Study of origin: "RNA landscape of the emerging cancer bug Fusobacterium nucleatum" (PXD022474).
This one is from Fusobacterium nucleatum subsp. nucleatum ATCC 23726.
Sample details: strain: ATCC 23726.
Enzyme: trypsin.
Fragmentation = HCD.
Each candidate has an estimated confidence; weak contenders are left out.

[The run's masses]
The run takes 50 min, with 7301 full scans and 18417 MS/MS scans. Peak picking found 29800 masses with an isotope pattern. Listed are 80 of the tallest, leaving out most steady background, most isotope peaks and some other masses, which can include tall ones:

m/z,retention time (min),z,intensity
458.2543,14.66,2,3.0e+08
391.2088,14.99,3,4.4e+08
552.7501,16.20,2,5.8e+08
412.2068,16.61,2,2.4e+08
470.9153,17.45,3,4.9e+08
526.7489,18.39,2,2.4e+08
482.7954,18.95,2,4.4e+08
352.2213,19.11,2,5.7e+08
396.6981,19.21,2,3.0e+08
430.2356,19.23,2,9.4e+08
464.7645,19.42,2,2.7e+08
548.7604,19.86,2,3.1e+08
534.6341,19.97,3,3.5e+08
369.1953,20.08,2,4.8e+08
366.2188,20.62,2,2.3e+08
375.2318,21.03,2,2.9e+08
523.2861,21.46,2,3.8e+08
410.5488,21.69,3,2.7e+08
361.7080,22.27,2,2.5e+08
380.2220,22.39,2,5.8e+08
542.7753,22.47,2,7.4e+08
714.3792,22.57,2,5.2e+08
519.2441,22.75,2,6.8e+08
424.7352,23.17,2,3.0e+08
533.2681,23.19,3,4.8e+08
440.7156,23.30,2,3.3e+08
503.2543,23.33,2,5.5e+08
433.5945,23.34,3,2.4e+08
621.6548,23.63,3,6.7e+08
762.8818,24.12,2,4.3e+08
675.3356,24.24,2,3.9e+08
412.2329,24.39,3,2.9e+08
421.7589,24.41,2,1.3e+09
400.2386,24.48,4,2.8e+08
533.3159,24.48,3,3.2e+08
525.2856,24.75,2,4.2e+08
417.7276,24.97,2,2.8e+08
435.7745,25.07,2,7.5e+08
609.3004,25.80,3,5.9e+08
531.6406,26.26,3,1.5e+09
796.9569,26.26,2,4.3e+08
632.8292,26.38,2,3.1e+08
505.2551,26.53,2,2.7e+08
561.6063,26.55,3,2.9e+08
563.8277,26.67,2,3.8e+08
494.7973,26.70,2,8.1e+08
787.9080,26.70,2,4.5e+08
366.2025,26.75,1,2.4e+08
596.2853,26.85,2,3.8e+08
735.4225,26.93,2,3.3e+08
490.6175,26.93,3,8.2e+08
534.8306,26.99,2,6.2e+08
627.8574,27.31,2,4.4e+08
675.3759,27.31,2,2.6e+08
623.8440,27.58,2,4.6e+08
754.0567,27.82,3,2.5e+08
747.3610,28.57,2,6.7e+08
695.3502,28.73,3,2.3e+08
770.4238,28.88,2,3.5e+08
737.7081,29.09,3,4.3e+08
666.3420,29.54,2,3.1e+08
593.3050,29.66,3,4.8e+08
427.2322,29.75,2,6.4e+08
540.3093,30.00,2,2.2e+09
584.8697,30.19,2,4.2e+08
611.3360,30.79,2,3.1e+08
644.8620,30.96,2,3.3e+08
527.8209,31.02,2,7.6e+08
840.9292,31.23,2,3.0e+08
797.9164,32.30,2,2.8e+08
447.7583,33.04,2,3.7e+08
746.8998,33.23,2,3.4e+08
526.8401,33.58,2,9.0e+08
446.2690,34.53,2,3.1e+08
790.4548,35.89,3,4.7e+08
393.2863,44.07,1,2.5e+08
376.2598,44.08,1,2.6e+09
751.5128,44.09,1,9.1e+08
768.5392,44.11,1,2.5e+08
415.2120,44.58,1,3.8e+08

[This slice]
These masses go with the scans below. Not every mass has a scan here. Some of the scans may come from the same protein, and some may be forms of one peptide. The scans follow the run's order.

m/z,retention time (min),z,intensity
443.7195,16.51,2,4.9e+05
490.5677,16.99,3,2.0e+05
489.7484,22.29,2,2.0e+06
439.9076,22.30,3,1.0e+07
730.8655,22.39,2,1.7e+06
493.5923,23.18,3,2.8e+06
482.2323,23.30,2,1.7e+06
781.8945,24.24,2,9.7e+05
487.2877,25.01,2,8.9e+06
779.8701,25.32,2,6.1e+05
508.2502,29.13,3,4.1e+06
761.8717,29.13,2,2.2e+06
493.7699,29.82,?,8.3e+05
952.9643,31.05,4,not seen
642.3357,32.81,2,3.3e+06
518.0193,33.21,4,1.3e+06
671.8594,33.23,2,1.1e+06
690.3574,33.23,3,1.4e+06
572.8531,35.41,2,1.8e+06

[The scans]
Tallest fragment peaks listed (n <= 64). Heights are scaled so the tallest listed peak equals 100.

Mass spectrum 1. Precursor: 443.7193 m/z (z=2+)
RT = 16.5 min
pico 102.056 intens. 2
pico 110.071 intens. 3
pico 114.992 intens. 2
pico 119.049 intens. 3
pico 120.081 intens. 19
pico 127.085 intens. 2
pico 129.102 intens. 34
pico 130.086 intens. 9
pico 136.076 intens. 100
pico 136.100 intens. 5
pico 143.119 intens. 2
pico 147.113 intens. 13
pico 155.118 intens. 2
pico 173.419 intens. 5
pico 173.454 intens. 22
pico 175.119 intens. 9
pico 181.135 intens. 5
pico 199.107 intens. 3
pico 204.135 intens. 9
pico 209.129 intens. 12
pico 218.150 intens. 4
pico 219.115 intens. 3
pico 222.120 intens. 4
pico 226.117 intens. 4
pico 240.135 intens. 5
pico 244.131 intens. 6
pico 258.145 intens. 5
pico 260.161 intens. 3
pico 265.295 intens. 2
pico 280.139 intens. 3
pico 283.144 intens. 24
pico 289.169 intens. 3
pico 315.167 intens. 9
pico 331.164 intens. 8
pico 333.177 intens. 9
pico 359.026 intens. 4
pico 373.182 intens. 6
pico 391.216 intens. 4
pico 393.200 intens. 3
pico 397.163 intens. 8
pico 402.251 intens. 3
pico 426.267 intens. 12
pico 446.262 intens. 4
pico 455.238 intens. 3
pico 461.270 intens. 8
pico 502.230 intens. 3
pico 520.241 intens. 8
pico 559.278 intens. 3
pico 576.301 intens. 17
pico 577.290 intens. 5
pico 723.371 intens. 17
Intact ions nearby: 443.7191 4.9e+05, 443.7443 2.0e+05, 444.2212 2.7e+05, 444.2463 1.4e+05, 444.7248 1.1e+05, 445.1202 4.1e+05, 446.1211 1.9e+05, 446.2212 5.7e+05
Assignment: YFDKEGK
Confidence: almost certain
Protein: MORN repeat protein (HMPREF0397_0213, D5RAH8)
Peak assignments: 102.056 [imm E], 120.081 [imm F], 129.102 [y1-H2O], 130.086 [y1-NH3], 136.076 [imm Y], 147.113 [y1], 204.135 [y2], 240.135 [int. KE-H2O], 244.131 [int. DK], 258.145 [int. KE], 280.139 [y5-NH3++], 283.144 [a2], 315.167 [y3-H2O], 333.177 [y3], 461.270 [y4], 520.241 [int. FDKE], 559.278 [y5-NH3], 576.301 [y5], 723.371 [y6]

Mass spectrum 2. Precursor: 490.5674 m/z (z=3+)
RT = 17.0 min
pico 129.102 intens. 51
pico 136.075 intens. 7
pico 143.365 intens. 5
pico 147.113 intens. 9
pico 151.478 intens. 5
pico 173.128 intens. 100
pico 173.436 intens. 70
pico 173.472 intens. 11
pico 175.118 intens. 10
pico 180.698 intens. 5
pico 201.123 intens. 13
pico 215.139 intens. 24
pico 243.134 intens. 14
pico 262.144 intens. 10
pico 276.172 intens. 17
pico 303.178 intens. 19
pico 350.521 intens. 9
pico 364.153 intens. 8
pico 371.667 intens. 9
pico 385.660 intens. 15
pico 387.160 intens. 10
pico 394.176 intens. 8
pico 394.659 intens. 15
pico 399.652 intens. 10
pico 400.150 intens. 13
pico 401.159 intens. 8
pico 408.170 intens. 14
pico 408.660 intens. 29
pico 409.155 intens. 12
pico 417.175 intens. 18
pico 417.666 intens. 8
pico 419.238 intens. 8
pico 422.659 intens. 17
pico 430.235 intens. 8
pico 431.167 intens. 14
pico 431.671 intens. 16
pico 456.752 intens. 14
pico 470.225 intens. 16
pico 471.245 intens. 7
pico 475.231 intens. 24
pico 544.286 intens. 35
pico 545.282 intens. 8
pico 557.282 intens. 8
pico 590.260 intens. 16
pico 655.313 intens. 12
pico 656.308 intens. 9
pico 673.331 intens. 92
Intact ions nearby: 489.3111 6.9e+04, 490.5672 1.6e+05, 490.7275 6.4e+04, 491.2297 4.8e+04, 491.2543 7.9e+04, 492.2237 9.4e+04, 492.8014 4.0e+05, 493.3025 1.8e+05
Assignment: unassigned

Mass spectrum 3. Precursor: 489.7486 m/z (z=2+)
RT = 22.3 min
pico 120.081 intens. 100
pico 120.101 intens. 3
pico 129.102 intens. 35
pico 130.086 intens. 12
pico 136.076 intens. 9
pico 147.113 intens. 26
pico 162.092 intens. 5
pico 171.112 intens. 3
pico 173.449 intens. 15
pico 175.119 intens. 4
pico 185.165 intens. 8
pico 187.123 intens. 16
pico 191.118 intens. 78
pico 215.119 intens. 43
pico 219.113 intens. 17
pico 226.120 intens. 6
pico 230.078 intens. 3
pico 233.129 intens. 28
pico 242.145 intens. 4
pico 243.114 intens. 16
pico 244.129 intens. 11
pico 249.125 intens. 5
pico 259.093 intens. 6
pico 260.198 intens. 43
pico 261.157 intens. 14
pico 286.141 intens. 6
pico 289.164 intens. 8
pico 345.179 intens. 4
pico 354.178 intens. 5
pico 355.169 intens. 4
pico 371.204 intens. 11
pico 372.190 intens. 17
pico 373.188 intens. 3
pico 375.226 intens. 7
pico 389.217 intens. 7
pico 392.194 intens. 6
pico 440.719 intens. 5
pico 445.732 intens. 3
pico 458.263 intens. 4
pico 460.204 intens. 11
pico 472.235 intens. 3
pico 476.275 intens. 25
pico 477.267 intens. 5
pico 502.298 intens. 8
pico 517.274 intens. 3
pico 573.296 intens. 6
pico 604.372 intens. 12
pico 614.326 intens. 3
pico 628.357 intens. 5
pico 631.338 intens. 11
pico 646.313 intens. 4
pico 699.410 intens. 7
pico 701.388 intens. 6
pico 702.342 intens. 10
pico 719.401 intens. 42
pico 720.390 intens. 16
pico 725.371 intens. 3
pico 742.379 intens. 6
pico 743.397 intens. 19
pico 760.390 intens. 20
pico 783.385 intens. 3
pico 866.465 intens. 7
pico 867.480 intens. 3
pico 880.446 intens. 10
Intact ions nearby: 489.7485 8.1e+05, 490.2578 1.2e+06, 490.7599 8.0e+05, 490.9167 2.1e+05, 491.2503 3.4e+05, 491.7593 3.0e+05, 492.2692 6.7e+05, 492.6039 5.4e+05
Assignment: AFEELQNK
Confidence: almost certain
Protein: DHHA1 domain protein (HMPREF0397_1870, D5RF85)
Peak assignments: 120.081 [imm F], 129.102 [y1-H2O], 130.086 [y1-NH3], 147.113 [y1], 191.118 [a2], 219.113 [b2], 244.129 [y2-NH3], 261.157 [y2], 371.204 [y3-H2O], 372.190 [y3-NH3], 389.217 [y3], 502.298 [y4], 614.326 [y5-NH3], 631.338 [y5], 742.379 [y6-H2O], 760.390 [y6]

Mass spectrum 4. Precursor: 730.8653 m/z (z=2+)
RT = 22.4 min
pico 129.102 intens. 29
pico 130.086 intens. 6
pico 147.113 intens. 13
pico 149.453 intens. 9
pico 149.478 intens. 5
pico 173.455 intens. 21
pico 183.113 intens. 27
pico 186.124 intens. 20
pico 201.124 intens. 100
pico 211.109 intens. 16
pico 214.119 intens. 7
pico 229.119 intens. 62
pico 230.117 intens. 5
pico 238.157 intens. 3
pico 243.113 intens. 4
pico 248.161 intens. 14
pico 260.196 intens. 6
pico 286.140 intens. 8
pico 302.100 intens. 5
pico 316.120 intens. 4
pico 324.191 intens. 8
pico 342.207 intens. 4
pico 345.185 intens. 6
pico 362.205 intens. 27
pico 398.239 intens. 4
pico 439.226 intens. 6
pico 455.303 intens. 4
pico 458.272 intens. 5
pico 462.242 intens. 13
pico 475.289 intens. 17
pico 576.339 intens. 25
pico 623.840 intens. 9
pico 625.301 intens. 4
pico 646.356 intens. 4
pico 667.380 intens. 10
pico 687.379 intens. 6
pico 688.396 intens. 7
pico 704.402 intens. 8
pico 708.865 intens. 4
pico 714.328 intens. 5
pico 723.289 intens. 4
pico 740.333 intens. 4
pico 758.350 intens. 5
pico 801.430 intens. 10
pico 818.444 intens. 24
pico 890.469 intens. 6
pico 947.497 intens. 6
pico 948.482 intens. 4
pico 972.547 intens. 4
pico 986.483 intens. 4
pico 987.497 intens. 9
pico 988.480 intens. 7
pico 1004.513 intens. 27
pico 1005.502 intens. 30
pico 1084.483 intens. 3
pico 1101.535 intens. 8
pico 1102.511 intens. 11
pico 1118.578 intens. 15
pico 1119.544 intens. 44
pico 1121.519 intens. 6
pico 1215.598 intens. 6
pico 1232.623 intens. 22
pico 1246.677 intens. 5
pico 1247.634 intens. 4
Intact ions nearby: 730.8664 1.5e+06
Assignment: EVLDGENQTLNTK
Confidence: almost certain
Protein: MORN repeat protein (HMPREF0397_0213, D5RAH8)
Peak assignments: 129.102 [y1-H2O], 130.086 [y1-NH3], 147.113 [y1], 201.124 [a2], 211.109 [b2-H2O], 229.119 [b2], 230.117 [int. QT], 243.113 [int. NQ], 248.161 [y2], 286.140 [int. LDG], 302.100 [int. DGE], 324.191 [b3-H2O], 342.207 [b3], 345.185 [y3-NH3], 362.205 [y3], 439.226 [b4-H2O], 458.272 [y4-NH3], 475.289 [y4], 576.339 [y5], 625.301 [b6-H2O], 687.379 [y6-NH3], 704.402 [y6], 801.430 [y7-NH3], 818.444 [y7], 947.497 [y8], 986.483 [y9-H2O], 987.497 [y9-NH3], 1004.513 [y9], 1101.535 [y10-H2O], 1102.511 [y10-NH3], 1119.544 [y10], 1215.598 [y11-NH3], 1232.623 [y11]

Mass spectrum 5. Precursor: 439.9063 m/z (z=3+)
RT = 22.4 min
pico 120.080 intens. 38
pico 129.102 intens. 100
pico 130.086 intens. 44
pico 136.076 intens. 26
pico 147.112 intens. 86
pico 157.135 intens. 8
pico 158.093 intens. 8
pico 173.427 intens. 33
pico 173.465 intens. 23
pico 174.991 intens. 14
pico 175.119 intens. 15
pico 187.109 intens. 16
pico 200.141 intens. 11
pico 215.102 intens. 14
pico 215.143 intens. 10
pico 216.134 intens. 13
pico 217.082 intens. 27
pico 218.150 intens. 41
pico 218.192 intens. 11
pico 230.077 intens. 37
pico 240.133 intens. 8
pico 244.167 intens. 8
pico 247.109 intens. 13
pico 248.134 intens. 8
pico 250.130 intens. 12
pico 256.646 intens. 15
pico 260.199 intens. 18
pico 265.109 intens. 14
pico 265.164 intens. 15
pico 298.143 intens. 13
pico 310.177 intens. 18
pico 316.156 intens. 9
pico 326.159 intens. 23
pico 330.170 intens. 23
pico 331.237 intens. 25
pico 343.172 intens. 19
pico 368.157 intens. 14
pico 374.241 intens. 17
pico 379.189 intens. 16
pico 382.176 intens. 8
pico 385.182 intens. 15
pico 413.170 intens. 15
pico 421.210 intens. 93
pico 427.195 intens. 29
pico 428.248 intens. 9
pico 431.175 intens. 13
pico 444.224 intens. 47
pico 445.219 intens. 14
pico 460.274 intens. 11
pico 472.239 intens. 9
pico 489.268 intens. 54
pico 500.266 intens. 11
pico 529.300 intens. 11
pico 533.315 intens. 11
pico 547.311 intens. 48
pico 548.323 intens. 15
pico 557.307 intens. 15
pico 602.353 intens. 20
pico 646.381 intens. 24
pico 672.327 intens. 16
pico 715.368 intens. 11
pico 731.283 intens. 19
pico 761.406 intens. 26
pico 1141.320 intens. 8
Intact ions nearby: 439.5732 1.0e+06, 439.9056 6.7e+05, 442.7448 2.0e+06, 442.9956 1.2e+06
Assignment: SKNNIDVSEIAK
Confidence: almost certain
Protein: DHHA1 domain protein (HMPREF0397_1870, D5RF85)
Peak assignments: 129.102 [y1-H2O], 130.086 [y1-NH3], 147.112 [y1], 200.141 [y2-H2O], 216.134 [b2], 218.150 [y2], 330.170 [int. SEI], 331.237 [y3], 421.210 [b8-NH3++], 427.195 [b4-NH3], 444.224 [b4], 460.274 [y4], 529.300 [y5-H2O], 547.311 [y5], 557.307 [b5], 646.381 [y6], 672.327 [b6], 761.406 [y7]

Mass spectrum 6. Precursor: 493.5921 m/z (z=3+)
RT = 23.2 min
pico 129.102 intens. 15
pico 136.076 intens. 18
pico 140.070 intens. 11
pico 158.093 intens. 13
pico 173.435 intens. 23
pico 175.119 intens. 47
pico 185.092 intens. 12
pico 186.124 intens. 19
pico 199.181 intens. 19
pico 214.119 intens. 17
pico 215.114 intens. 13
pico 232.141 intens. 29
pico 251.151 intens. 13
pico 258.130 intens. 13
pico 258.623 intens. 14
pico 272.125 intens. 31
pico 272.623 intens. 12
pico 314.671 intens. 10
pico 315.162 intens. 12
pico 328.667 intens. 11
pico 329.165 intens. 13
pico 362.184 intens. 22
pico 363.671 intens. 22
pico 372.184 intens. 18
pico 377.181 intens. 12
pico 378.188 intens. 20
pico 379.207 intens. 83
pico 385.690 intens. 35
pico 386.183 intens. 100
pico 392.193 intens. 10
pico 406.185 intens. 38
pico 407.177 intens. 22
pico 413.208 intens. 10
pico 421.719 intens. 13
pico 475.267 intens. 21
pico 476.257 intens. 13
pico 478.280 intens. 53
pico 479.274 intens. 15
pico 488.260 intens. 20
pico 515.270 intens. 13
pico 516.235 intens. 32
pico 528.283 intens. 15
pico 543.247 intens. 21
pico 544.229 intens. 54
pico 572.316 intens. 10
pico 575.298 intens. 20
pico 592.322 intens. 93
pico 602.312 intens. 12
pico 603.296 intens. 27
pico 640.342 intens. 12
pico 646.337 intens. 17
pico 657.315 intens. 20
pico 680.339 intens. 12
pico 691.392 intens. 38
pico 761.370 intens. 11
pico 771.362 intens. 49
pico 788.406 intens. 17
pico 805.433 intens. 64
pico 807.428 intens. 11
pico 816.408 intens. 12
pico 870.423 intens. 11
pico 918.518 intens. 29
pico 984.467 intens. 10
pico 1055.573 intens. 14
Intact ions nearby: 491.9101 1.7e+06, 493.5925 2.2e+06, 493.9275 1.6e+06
Assignment: QTGHHLNVNVFGR
Confidence: almost certain
Protein: Formate acetyltransferase (pflB, D5RDZ7)
Peak assignments: 158.093 [y1-NH3], 175.119 [y1], 186.124 [int. NV-CO], 214.119 [int. NV], 215.114 [y2-NH3], 232.141 [y2], 251.151 [int. HL], 272.125 [b5-H2O++], 328.667 [b6-H2O++], 329.165 [b6-NH3++], 362.184 [y3-NH3], 379.207 [y3], 385.690 [b7-H2O++], 386.183 [b7-NH3++], 406.185 [b4-H2O], 478.280 [y4], 528.283 [y9++], 543.247 [b5-H2O], 544.229 [b5-NH3], 575.298 [y5-NH3], 592.322 [y5], 657.315 [b6-NH3], 691.392 [y6], 771.362 [b7-NH3], 788.406 [y7-NH3], 805.433 [y7], 870.423 [b8-NH3], 918.518 [y8], 984.467 [b9-NH3], 1055.573 [y9]

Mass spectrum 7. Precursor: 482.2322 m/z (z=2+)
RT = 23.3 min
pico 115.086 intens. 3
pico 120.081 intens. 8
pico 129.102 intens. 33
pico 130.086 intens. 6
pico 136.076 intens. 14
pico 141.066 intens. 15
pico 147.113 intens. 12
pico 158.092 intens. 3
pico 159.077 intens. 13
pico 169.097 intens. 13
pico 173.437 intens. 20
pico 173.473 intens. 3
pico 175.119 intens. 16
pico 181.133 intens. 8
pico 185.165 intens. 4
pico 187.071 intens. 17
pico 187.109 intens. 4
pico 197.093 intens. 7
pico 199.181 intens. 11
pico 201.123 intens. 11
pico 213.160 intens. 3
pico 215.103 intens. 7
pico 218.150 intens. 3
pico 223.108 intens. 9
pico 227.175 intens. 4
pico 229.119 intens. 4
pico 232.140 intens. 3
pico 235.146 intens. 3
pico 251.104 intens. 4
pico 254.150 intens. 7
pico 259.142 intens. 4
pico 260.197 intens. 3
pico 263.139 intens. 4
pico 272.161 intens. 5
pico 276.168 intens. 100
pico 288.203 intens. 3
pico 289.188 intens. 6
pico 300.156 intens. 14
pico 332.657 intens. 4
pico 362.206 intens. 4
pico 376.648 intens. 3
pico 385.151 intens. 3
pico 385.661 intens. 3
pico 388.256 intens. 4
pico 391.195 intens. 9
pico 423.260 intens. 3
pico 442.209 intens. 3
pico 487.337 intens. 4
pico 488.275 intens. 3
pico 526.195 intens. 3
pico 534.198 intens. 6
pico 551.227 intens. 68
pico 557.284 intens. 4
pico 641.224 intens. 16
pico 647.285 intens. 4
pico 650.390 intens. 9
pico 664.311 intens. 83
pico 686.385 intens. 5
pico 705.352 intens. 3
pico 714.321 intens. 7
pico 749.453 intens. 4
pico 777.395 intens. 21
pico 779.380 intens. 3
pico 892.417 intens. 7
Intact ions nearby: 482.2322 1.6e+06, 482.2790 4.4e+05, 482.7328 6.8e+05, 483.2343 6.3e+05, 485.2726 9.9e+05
Assignment: ADILC(cam)DTR
Confidence: almost certain
Protein: DHHA1 domain protein (HMPREF0397_1870, D5RF85)
Peak assignments: 158.092 [y1-NH3], 159.077 [a2], 175.119 [y1], 187.071 [b2], 199.181 [int. IL-CO], 201.123 [int. DI-CO], 227.175 [int. IL], 229.119 [int. DI], 259.142 [y2-NH3], 272.161 [a3], 276.168 [y2], 300.156 [b3], 332.657 [y5++], 391.195 [y3], 534.198 [y4-NH3], 551.227 [y4], 647.285 [y5-NH3], 664.311 [y5], 777.395 [y6], 892.417 [y7]

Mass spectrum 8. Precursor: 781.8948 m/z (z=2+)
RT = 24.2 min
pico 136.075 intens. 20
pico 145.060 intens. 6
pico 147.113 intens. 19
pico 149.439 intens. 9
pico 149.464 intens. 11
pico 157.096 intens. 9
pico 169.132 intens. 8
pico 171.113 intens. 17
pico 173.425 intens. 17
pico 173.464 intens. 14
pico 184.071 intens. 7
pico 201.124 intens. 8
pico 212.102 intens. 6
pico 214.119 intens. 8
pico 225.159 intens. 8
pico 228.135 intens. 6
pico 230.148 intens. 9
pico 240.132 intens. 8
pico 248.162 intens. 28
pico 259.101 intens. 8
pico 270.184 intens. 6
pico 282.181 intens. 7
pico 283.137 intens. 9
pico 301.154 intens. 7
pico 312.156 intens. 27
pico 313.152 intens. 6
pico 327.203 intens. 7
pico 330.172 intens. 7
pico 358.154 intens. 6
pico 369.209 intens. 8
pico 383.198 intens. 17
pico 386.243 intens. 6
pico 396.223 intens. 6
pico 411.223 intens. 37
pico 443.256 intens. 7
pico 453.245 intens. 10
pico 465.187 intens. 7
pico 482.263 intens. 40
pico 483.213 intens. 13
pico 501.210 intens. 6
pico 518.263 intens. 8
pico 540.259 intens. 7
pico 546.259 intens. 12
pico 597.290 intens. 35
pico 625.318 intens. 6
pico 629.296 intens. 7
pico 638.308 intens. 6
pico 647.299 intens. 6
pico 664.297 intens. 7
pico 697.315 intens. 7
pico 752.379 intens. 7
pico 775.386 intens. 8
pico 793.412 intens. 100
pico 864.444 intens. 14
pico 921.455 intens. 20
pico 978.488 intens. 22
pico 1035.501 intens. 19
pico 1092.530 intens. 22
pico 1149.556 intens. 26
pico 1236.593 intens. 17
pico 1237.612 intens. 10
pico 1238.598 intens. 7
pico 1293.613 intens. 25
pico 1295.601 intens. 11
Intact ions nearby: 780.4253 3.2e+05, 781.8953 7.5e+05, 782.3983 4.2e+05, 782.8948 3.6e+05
Assignment: LGVGSGGGGGAPVDAYTK
Confidence: almost certain
Protein: Hep/Hag repeat protein (HMPREF0397_0351, D5RAW6)
Peak assignments: 136.075 [imm Y], 145.060 [int. GS], 147.113 [y1], 157.096 [int. GV], 171.113 [b2], 214.119 [int. GVG], 230.148 [y2-H2O], 248.162 [y2], 259.101 [int. GSGG], 270.184 [b3], 312.156 [int. PVD], 327.203 [b4], 396.223 [b5-H2O], 411.223 [y3], 453.245 [b6-H2O], 482.263 [y4], 518.263 [y11++], 546.259 [int. PVDAY], 597.290 [y5], 638.308 [y15-H2O++], 647.299 [y15++], 752.379 [b11-H2O], 775.386 [y7-H2O], 793.412 [y7], 864.444 [y8], 921.455 [y9], 978.488 [y10], 1035.501 [y11], 1092.530 [y12], 1149.556 [y13], 1236.593 [y14], 1293.613 [y15]

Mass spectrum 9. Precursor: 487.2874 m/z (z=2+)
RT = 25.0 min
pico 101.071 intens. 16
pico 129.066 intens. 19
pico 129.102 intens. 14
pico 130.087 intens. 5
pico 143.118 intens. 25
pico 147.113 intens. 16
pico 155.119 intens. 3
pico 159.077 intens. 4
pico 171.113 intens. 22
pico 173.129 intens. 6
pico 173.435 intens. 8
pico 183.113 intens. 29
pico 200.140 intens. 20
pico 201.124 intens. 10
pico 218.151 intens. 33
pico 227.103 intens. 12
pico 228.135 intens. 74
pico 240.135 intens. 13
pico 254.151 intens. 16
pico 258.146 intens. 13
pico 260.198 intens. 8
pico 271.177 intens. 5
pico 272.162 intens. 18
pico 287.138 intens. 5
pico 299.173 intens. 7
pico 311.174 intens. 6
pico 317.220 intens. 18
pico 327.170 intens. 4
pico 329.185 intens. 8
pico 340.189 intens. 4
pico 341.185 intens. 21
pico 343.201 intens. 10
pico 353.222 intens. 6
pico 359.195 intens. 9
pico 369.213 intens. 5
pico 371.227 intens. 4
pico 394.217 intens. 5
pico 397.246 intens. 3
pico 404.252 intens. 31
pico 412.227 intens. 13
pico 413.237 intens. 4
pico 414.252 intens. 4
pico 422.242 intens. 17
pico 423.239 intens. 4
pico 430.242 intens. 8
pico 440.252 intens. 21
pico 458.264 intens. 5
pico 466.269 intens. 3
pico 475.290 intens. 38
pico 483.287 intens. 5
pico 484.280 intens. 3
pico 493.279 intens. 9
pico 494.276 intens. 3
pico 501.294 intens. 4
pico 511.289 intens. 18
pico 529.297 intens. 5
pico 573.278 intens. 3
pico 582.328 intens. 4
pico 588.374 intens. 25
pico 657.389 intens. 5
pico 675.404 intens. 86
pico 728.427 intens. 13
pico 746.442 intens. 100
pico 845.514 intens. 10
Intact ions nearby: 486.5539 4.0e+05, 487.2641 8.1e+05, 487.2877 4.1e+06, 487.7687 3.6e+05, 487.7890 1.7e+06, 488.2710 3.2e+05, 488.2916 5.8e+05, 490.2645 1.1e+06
Assignment: GAVASLASVAK
Confidence: almost certain
Protein: Formate acetyltransferase (pflB, D5RDZ7)
Peak assignments: 101.071 [a2], 129.066 [b2], 129.102 [y1-H2O], 130.087 [y1-NH3], 143.118 [int. AV-CO], 147.113 [y1], 159.077 [int. AS], 171.113 [int. AV], 200.140 [a3], 201.124 [y2-NH3], 218.151 [y2], 228.135 [b3], 240.135 [int. VAS-H2O], 254.151 [int. ASL-H2O], 258.146 [int. VAS], 271.177 [a4], 272.162 [int. ASL], 299.173 [b4], 317.220 [y3], 329.185 [int. AVAS], 343.201 [int. ASLA], 359.195 [int. SLAS], 404.252 [y4], 414.252 [y9-H2O++], 458.264 [y5-NH3], 475.290 [y5], 588.374 [y6], 675.404 [y7], 728.427 [y8-H2O], 746.442 [y8], 845.514 [y9]

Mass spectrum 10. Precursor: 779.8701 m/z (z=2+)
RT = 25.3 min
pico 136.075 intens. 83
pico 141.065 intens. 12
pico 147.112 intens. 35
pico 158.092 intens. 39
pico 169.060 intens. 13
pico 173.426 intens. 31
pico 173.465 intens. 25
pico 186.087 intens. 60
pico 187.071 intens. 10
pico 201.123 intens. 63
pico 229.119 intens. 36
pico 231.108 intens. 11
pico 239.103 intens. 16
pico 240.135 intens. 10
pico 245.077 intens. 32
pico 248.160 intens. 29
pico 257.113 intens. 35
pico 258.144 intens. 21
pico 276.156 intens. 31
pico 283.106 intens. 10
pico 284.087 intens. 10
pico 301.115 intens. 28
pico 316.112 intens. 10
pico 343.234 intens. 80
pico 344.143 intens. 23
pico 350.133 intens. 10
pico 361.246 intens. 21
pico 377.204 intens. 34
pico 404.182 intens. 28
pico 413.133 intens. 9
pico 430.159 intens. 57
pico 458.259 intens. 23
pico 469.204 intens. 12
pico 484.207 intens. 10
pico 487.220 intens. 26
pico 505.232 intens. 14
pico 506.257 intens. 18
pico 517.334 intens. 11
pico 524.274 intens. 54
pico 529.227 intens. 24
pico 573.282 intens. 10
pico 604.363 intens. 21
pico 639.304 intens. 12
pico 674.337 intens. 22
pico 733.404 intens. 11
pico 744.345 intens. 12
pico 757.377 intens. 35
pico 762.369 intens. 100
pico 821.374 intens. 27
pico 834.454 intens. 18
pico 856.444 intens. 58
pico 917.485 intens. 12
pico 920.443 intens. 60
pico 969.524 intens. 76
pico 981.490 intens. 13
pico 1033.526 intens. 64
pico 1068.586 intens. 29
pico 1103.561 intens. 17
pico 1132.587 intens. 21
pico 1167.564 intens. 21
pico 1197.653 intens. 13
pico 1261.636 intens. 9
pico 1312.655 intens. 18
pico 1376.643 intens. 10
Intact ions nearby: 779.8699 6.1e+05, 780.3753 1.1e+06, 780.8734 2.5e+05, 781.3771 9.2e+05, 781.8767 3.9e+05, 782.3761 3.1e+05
Assignment: DLYGEM(ox)TESGVITK
Confidence: almost certain
Protein: ATP synthase subunit beta (atpD, Q8RGE2)
Peak assignments: 136.075 [imm Y], 147.112 [y1], 201.123 [a2], 229.119 [b2], 248.160 [y2], 343.234 [y3-H2O], 350.133 [int. YGE], 361.246 [y3], 517.334 [y5], 604.363 [y6], 733.404 [y7], 834.454 [y8], 917.485 [y9-CH4SO], 981.490 [y9], 1103.561 [y11-CH4SO], 1167.564 [y11]

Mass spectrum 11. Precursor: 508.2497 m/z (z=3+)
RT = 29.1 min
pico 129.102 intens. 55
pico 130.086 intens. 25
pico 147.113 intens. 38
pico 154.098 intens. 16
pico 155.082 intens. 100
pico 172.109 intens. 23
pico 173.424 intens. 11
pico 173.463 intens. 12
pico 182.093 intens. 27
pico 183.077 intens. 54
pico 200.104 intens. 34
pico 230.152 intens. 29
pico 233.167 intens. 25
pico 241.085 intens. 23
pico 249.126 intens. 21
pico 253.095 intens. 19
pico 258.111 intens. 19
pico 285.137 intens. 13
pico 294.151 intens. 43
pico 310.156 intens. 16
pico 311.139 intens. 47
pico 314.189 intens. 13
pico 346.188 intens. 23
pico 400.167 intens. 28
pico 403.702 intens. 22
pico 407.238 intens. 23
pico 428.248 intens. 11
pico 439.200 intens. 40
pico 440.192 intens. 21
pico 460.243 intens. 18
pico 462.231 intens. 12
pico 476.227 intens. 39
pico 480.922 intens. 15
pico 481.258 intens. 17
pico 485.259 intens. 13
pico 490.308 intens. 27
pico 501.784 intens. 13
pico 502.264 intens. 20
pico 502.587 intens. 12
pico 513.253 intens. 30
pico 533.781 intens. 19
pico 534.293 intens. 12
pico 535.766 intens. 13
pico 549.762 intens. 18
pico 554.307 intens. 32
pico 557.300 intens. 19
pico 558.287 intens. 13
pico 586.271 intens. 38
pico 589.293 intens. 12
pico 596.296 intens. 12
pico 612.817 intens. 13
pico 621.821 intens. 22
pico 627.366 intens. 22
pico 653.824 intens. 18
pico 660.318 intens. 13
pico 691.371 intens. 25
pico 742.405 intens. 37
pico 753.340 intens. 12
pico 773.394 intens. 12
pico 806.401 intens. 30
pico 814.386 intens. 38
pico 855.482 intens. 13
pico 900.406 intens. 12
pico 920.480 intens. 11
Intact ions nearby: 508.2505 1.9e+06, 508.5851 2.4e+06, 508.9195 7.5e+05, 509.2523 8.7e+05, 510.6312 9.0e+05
Assignment: QAQEFIDHFIM(ox)K
Confidence: almost certain
Protein: Formate acetyltransferase (pflB, D5RDZ7)
Peak assignments: 129.102 [y1-H2O], 130.086 [y1-NH3], 147.113 [y1], 172.109 [a2], 182.093 [b2-H2O], 183.077 [b2-NH3], 200.104 [b2], 230.152 [y2-CH4SO], 253.095 [int. DH], 258.111 [int. QE], 285.137 [int. HF], 294.151 [y2], 310.156 [b3-H2O], 311.139 [b3-NH3], 314.189 [y5-CH4SO++], 346.188 [y5++], 400.167 [int. DHF], 403.702 [y6++], 407.238 [y3], 428.248 [y7-CH4SO++], 439.200 [b4-H2O], 460.243 [y7++], 476.227 [b8-H2O++], 490.308 [y4-CH4SO], 501.784 [y8-CH4SO++], 502.587 [parent-NH3+++], 513.253 [int. FIDH], 533.781 [y8++], 549.762 [b9-H2O++], 554.307 [y4], 586.271 [b5-H2O], 589.293 [y9-H2O++], 627.366 [y5-CH4SO], 653.824 [y10-NH3++], 691.371 [y5], 806.401 [y6], 814.386 [b7-H2O], 855.482 [y7-CH4SO]

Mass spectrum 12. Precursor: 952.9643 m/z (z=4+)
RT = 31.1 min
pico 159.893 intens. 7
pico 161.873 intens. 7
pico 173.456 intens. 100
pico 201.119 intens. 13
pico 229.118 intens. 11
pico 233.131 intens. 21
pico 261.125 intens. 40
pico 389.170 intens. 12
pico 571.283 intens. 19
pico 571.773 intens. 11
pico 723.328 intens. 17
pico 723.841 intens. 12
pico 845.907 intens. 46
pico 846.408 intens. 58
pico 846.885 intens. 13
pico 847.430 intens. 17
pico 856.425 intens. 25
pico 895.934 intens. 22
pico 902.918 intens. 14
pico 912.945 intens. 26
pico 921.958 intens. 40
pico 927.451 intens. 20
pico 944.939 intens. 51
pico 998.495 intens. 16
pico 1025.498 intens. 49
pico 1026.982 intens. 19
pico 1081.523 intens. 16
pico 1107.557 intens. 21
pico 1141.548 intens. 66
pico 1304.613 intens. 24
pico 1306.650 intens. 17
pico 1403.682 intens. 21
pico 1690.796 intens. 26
Assignment: VIRDEAGDAVDYVVEQPYVPFGNNDDRTDELAVK
Confidence: about even
Protein: Formate acetyltransferase (pflB, D5RDZ7), if the peptide is right
Peak assignments: 571.283 [b11++], 723.841 [y13++], 845.907 [y15++], 846.408 [y15++ iso1], 856.425 [b8], 927.451 [b9], 1025.498 [y18++], 1141.548 [b11], 1304.613 [b12], 1403.682 [b13], 1690.796 [y15]

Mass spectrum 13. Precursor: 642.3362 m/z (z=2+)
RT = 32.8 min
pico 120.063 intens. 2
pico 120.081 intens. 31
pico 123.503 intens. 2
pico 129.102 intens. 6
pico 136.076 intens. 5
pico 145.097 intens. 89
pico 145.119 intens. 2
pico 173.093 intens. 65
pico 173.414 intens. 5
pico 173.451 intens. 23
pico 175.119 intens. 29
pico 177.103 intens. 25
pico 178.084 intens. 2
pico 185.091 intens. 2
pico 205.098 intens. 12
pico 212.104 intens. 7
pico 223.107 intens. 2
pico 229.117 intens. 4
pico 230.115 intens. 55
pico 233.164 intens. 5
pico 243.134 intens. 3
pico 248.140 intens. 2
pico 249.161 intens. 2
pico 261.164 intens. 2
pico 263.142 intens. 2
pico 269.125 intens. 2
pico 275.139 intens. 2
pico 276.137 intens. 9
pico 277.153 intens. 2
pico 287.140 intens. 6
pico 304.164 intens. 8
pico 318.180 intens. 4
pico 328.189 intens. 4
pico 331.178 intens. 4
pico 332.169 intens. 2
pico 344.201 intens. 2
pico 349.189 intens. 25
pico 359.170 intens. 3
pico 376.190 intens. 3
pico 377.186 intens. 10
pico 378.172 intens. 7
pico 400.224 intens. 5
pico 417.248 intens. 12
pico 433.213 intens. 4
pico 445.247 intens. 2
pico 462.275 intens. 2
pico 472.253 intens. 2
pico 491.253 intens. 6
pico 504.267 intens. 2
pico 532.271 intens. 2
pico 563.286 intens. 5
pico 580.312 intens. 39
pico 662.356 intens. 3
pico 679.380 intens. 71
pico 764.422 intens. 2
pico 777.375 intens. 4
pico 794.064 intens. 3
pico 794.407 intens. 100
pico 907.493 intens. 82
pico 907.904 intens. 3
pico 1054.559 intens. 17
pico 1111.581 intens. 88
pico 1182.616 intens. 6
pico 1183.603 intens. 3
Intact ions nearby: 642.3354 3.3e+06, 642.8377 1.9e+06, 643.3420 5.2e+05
Assignment: TAGFLDVYIER
Confidence: almost certain
Protein: Formate acetyltransferase (pflB, D5RDZ7)
Peak assignments: 120.081 [imm F], 136.076 [imm Y], 145.097 [a2], 173.093 [b2], 175.119 [y1], 177.103 [int. GF-CO], 205.098 [int. GF], 212.104 [b3-H2O], 229.117 [int. LD], 230.115 [b3], 243.134 [int. IE], 263.142 [int. VY], 276.137 [int. AGF], 304.164 [y2], 318.180 [int. GFL], 328.189 [int. LDV], 349.189 [a4], 359.170 [b4-H2O], 376.190 [int. FLD], 377.186 [b4], 400.224 [y3-NH3], 417.248 [y3], 433.213 [int. GFLD], 445.247 [y7-H2O++], 472.253 [b5-H2O], 491.253 [int. LDVY], 563.286 [y4-NH3], 580.312 [y4], 662.356 [y5-NH3], 679.380 [y5], 777.375 [y6-NH3], 794.407 [y6], 907.493 [y7], 1054.559 [y8], 1111.581 [y9], 1182.616 [y10]

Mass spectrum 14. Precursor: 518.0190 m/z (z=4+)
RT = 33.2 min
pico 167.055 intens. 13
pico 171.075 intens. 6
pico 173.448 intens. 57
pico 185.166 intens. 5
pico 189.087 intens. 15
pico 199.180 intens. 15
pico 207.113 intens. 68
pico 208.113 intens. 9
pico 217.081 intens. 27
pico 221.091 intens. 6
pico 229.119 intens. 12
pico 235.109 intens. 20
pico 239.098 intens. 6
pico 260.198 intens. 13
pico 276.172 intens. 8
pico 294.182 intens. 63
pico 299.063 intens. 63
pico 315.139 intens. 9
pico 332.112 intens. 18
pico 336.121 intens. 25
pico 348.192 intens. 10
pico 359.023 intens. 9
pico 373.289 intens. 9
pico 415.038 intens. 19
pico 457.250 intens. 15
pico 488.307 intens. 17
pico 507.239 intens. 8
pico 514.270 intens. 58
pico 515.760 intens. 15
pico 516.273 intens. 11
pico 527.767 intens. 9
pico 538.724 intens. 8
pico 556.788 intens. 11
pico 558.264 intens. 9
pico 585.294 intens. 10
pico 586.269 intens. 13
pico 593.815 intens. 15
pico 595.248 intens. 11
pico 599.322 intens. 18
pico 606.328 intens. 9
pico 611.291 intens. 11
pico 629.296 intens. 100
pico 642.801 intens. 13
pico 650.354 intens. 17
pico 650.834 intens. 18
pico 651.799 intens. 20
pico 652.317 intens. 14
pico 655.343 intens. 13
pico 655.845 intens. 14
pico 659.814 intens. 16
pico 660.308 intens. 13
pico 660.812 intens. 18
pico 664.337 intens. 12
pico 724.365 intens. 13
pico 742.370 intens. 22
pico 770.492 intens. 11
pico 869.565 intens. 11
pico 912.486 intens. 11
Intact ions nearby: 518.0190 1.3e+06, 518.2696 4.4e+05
Assignment: TDDEKKNNLVGLLDGYFK
Confidence: highly likely
Protein: Formate acetyltransferase (pflB, D5RDZ7)
Peak assignments: 189.087 [a2], 217.081 [b2], 276.172 [y2-H2O], 294.182 [y2], 332.112 [b3], 336.121 [int. DGY], 457.250 [y3], 514.270 [y4], 611.291 [y5-H2O], 629.296 [y5], 655.343 [b12-H2O++], 655.845 [b12-NH3++], 664.337 [b12++], 724.365 [y6-H2O], 742.370 [y6], 912.486 [y8]

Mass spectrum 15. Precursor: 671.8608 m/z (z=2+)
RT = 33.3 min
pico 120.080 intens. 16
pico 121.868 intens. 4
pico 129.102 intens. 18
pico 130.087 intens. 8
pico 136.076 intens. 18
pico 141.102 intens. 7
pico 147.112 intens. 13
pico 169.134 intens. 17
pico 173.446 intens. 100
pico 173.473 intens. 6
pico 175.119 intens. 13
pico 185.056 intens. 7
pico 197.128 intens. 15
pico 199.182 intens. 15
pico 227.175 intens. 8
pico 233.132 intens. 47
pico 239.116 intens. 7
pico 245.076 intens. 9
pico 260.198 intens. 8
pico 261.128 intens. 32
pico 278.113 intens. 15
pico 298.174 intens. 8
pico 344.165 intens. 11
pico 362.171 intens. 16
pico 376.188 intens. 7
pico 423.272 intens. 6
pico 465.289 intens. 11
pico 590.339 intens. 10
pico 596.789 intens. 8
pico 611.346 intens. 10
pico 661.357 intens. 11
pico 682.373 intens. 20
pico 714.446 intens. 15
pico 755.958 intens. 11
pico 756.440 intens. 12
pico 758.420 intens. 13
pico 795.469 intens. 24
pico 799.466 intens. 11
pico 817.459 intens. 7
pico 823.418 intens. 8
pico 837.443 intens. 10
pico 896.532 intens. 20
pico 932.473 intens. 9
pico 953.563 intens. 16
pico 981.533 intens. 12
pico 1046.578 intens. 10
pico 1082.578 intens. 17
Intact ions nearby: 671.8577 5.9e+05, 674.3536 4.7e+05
Assignment: M(ox)LTWLASTYIK
Confidence: almost certain
Protein: Formate acetyltransferase (pflB, D5RDZ7)
Peak assignments: 129.102 [y1-H2O], 130.087 [y1-NH3], 136.076 [imm Y], 147.112 [y1], 197.128 [b2-CH4SO], 233.132 [a2], 260.198 [y2], 261.128 [b2], 298.174 [b3-CH4SO], 344.165 [b3-H2O], 362.171 [b3], 611.346 [y5], 682.373 [y6], 795.469 [y7], 981.533 [y8], 1082.578 [y9]

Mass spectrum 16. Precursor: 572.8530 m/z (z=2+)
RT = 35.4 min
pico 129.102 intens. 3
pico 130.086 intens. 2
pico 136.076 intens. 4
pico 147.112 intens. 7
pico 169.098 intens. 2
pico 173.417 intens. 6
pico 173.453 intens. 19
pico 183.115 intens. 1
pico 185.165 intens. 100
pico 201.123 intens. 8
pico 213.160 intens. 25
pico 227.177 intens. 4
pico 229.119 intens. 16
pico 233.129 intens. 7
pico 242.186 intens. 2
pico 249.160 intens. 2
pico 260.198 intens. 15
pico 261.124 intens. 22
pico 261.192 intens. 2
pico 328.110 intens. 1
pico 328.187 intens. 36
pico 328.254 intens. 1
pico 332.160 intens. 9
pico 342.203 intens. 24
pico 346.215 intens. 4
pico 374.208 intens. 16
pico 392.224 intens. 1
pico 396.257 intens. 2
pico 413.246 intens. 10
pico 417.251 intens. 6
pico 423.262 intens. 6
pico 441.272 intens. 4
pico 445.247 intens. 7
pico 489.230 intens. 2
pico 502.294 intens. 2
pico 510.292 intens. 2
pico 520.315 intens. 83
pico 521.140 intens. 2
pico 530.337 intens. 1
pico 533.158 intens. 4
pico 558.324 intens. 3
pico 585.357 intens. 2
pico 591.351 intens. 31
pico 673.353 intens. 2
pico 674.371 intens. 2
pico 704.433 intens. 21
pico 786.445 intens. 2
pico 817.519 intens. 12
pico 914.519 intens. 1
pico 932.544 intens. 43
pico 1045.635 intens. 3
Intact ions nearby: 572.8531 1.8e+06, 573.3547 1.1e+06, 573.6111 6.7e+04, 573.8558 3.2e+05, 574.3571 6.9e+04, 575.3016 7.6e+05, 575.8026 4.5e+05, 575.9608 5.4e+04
Assignment: VIDLLAPYIK
Confidence: almost certain
Protein: ATP synthase subunit beta (atpD, Q8RGE2)
Peak assignments: 129.102 [y1-H2O], 130.086 [y1-NH3], 136.076 [imm Y], 147.112 [y1], 169.098 [int. AP], 185.165 [a2], 201.123 [int. ID-CO], 213.160 [b2], 227.177 [int. LL], 229.119 [int. ID], 233.129 [int. PY-CO], 242.186 [y2-H2O], 260.198 [y2], 261.124 [int. PY], 328.187 [b3], 332.160 [int. APY], 342.203 [int. IDL], 374.208 [int. PYI], 423.262 [y3], 441.272 [b4], 445.247 [int. LAPY], 520.315 [y4], 591.351 [y5], 704.433 [y6], 817.519 [y7], 932.544 [y8], 1045.635 [y9]

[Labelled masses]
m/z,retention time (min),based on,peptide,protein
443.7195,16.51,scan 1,YFDKEGK,MORN repeat protein (D5RAH8)
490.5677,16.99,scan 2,unknown,-
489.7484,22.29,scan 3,AFEELQNK,DHHA1 domain protein (D5RF85)
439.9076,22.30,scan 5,SKNNIDVSEIAK,DHHA1 domain protein (D5RF85)
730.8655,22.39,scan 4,EVLDGENQTLNTK,MORN repeat protein (D5RAH8)
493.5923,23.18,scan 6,QTGHHLNVNVFGR,pflB
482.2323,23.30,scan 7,ADILC(cam)DTR,DHHA1 domain protein (D5RF85)
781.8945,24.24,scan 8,LGVGSGGGGGAPVDAYTK,Hep/Hag repeat protein (D5RAW6)
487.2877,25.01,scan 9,GAVASLASVAK,pflB
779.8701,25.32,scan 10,DLYGEM(ox)TESGVITK,atpD
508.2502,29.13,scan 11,QAQEFIDHFIM(ox)K,pflB
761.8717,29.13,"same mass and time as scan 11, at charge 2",QAQEFIDHFIM(ox)K,pflB
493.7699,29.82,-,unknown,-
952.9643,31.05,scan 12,VIRDEAGDAVDYVVEQPYVPFGNNDDRTDELAVK (uncertain),"pflB, if the peptide is right"
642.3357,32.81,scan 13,TAGFLDVYIER,pflB
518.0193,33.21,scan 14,TDDEKKNNLVGLLDGYFK,pflB
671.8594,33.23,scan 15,M(ox)LTWLASTYIK,pflB
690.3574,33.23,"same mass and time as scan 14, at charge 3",TDDEKKNNLVGLLDGYFK,pflB
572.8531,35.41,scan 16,VIDLLAPYIK,atpD

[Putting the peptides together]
- Scans 1 and 4: 2 peptides of MORN repeat protein (HMPREF0397_0213, D5RAH8). These scans cover residues 117-123 and 224-236 of its 368 residues.
- Scans 3, 5 and 7: 3 peptides of DHHA1 domain protein (HMPREF0397_1870, D5RF85). These scans cover residues 2-9, 37-44 and 302-313 of its 358 residues.
- Scans 6, 9, 11, 13, 14 and 15: 6 peptides of Formate acetyltransferase (pflB, D5RDZ7). These scans cover residues 267-277, 288-299, 471-481, 632-642 and 666-696 of its 743 residues. Scan 12 may belong here too.
- Scans 10 and 16: 2 peptides of ATP synthase subunit beta (atpD, Q8RGE2). These scans cover residues 132-141 and 188-201 of its 462 residues.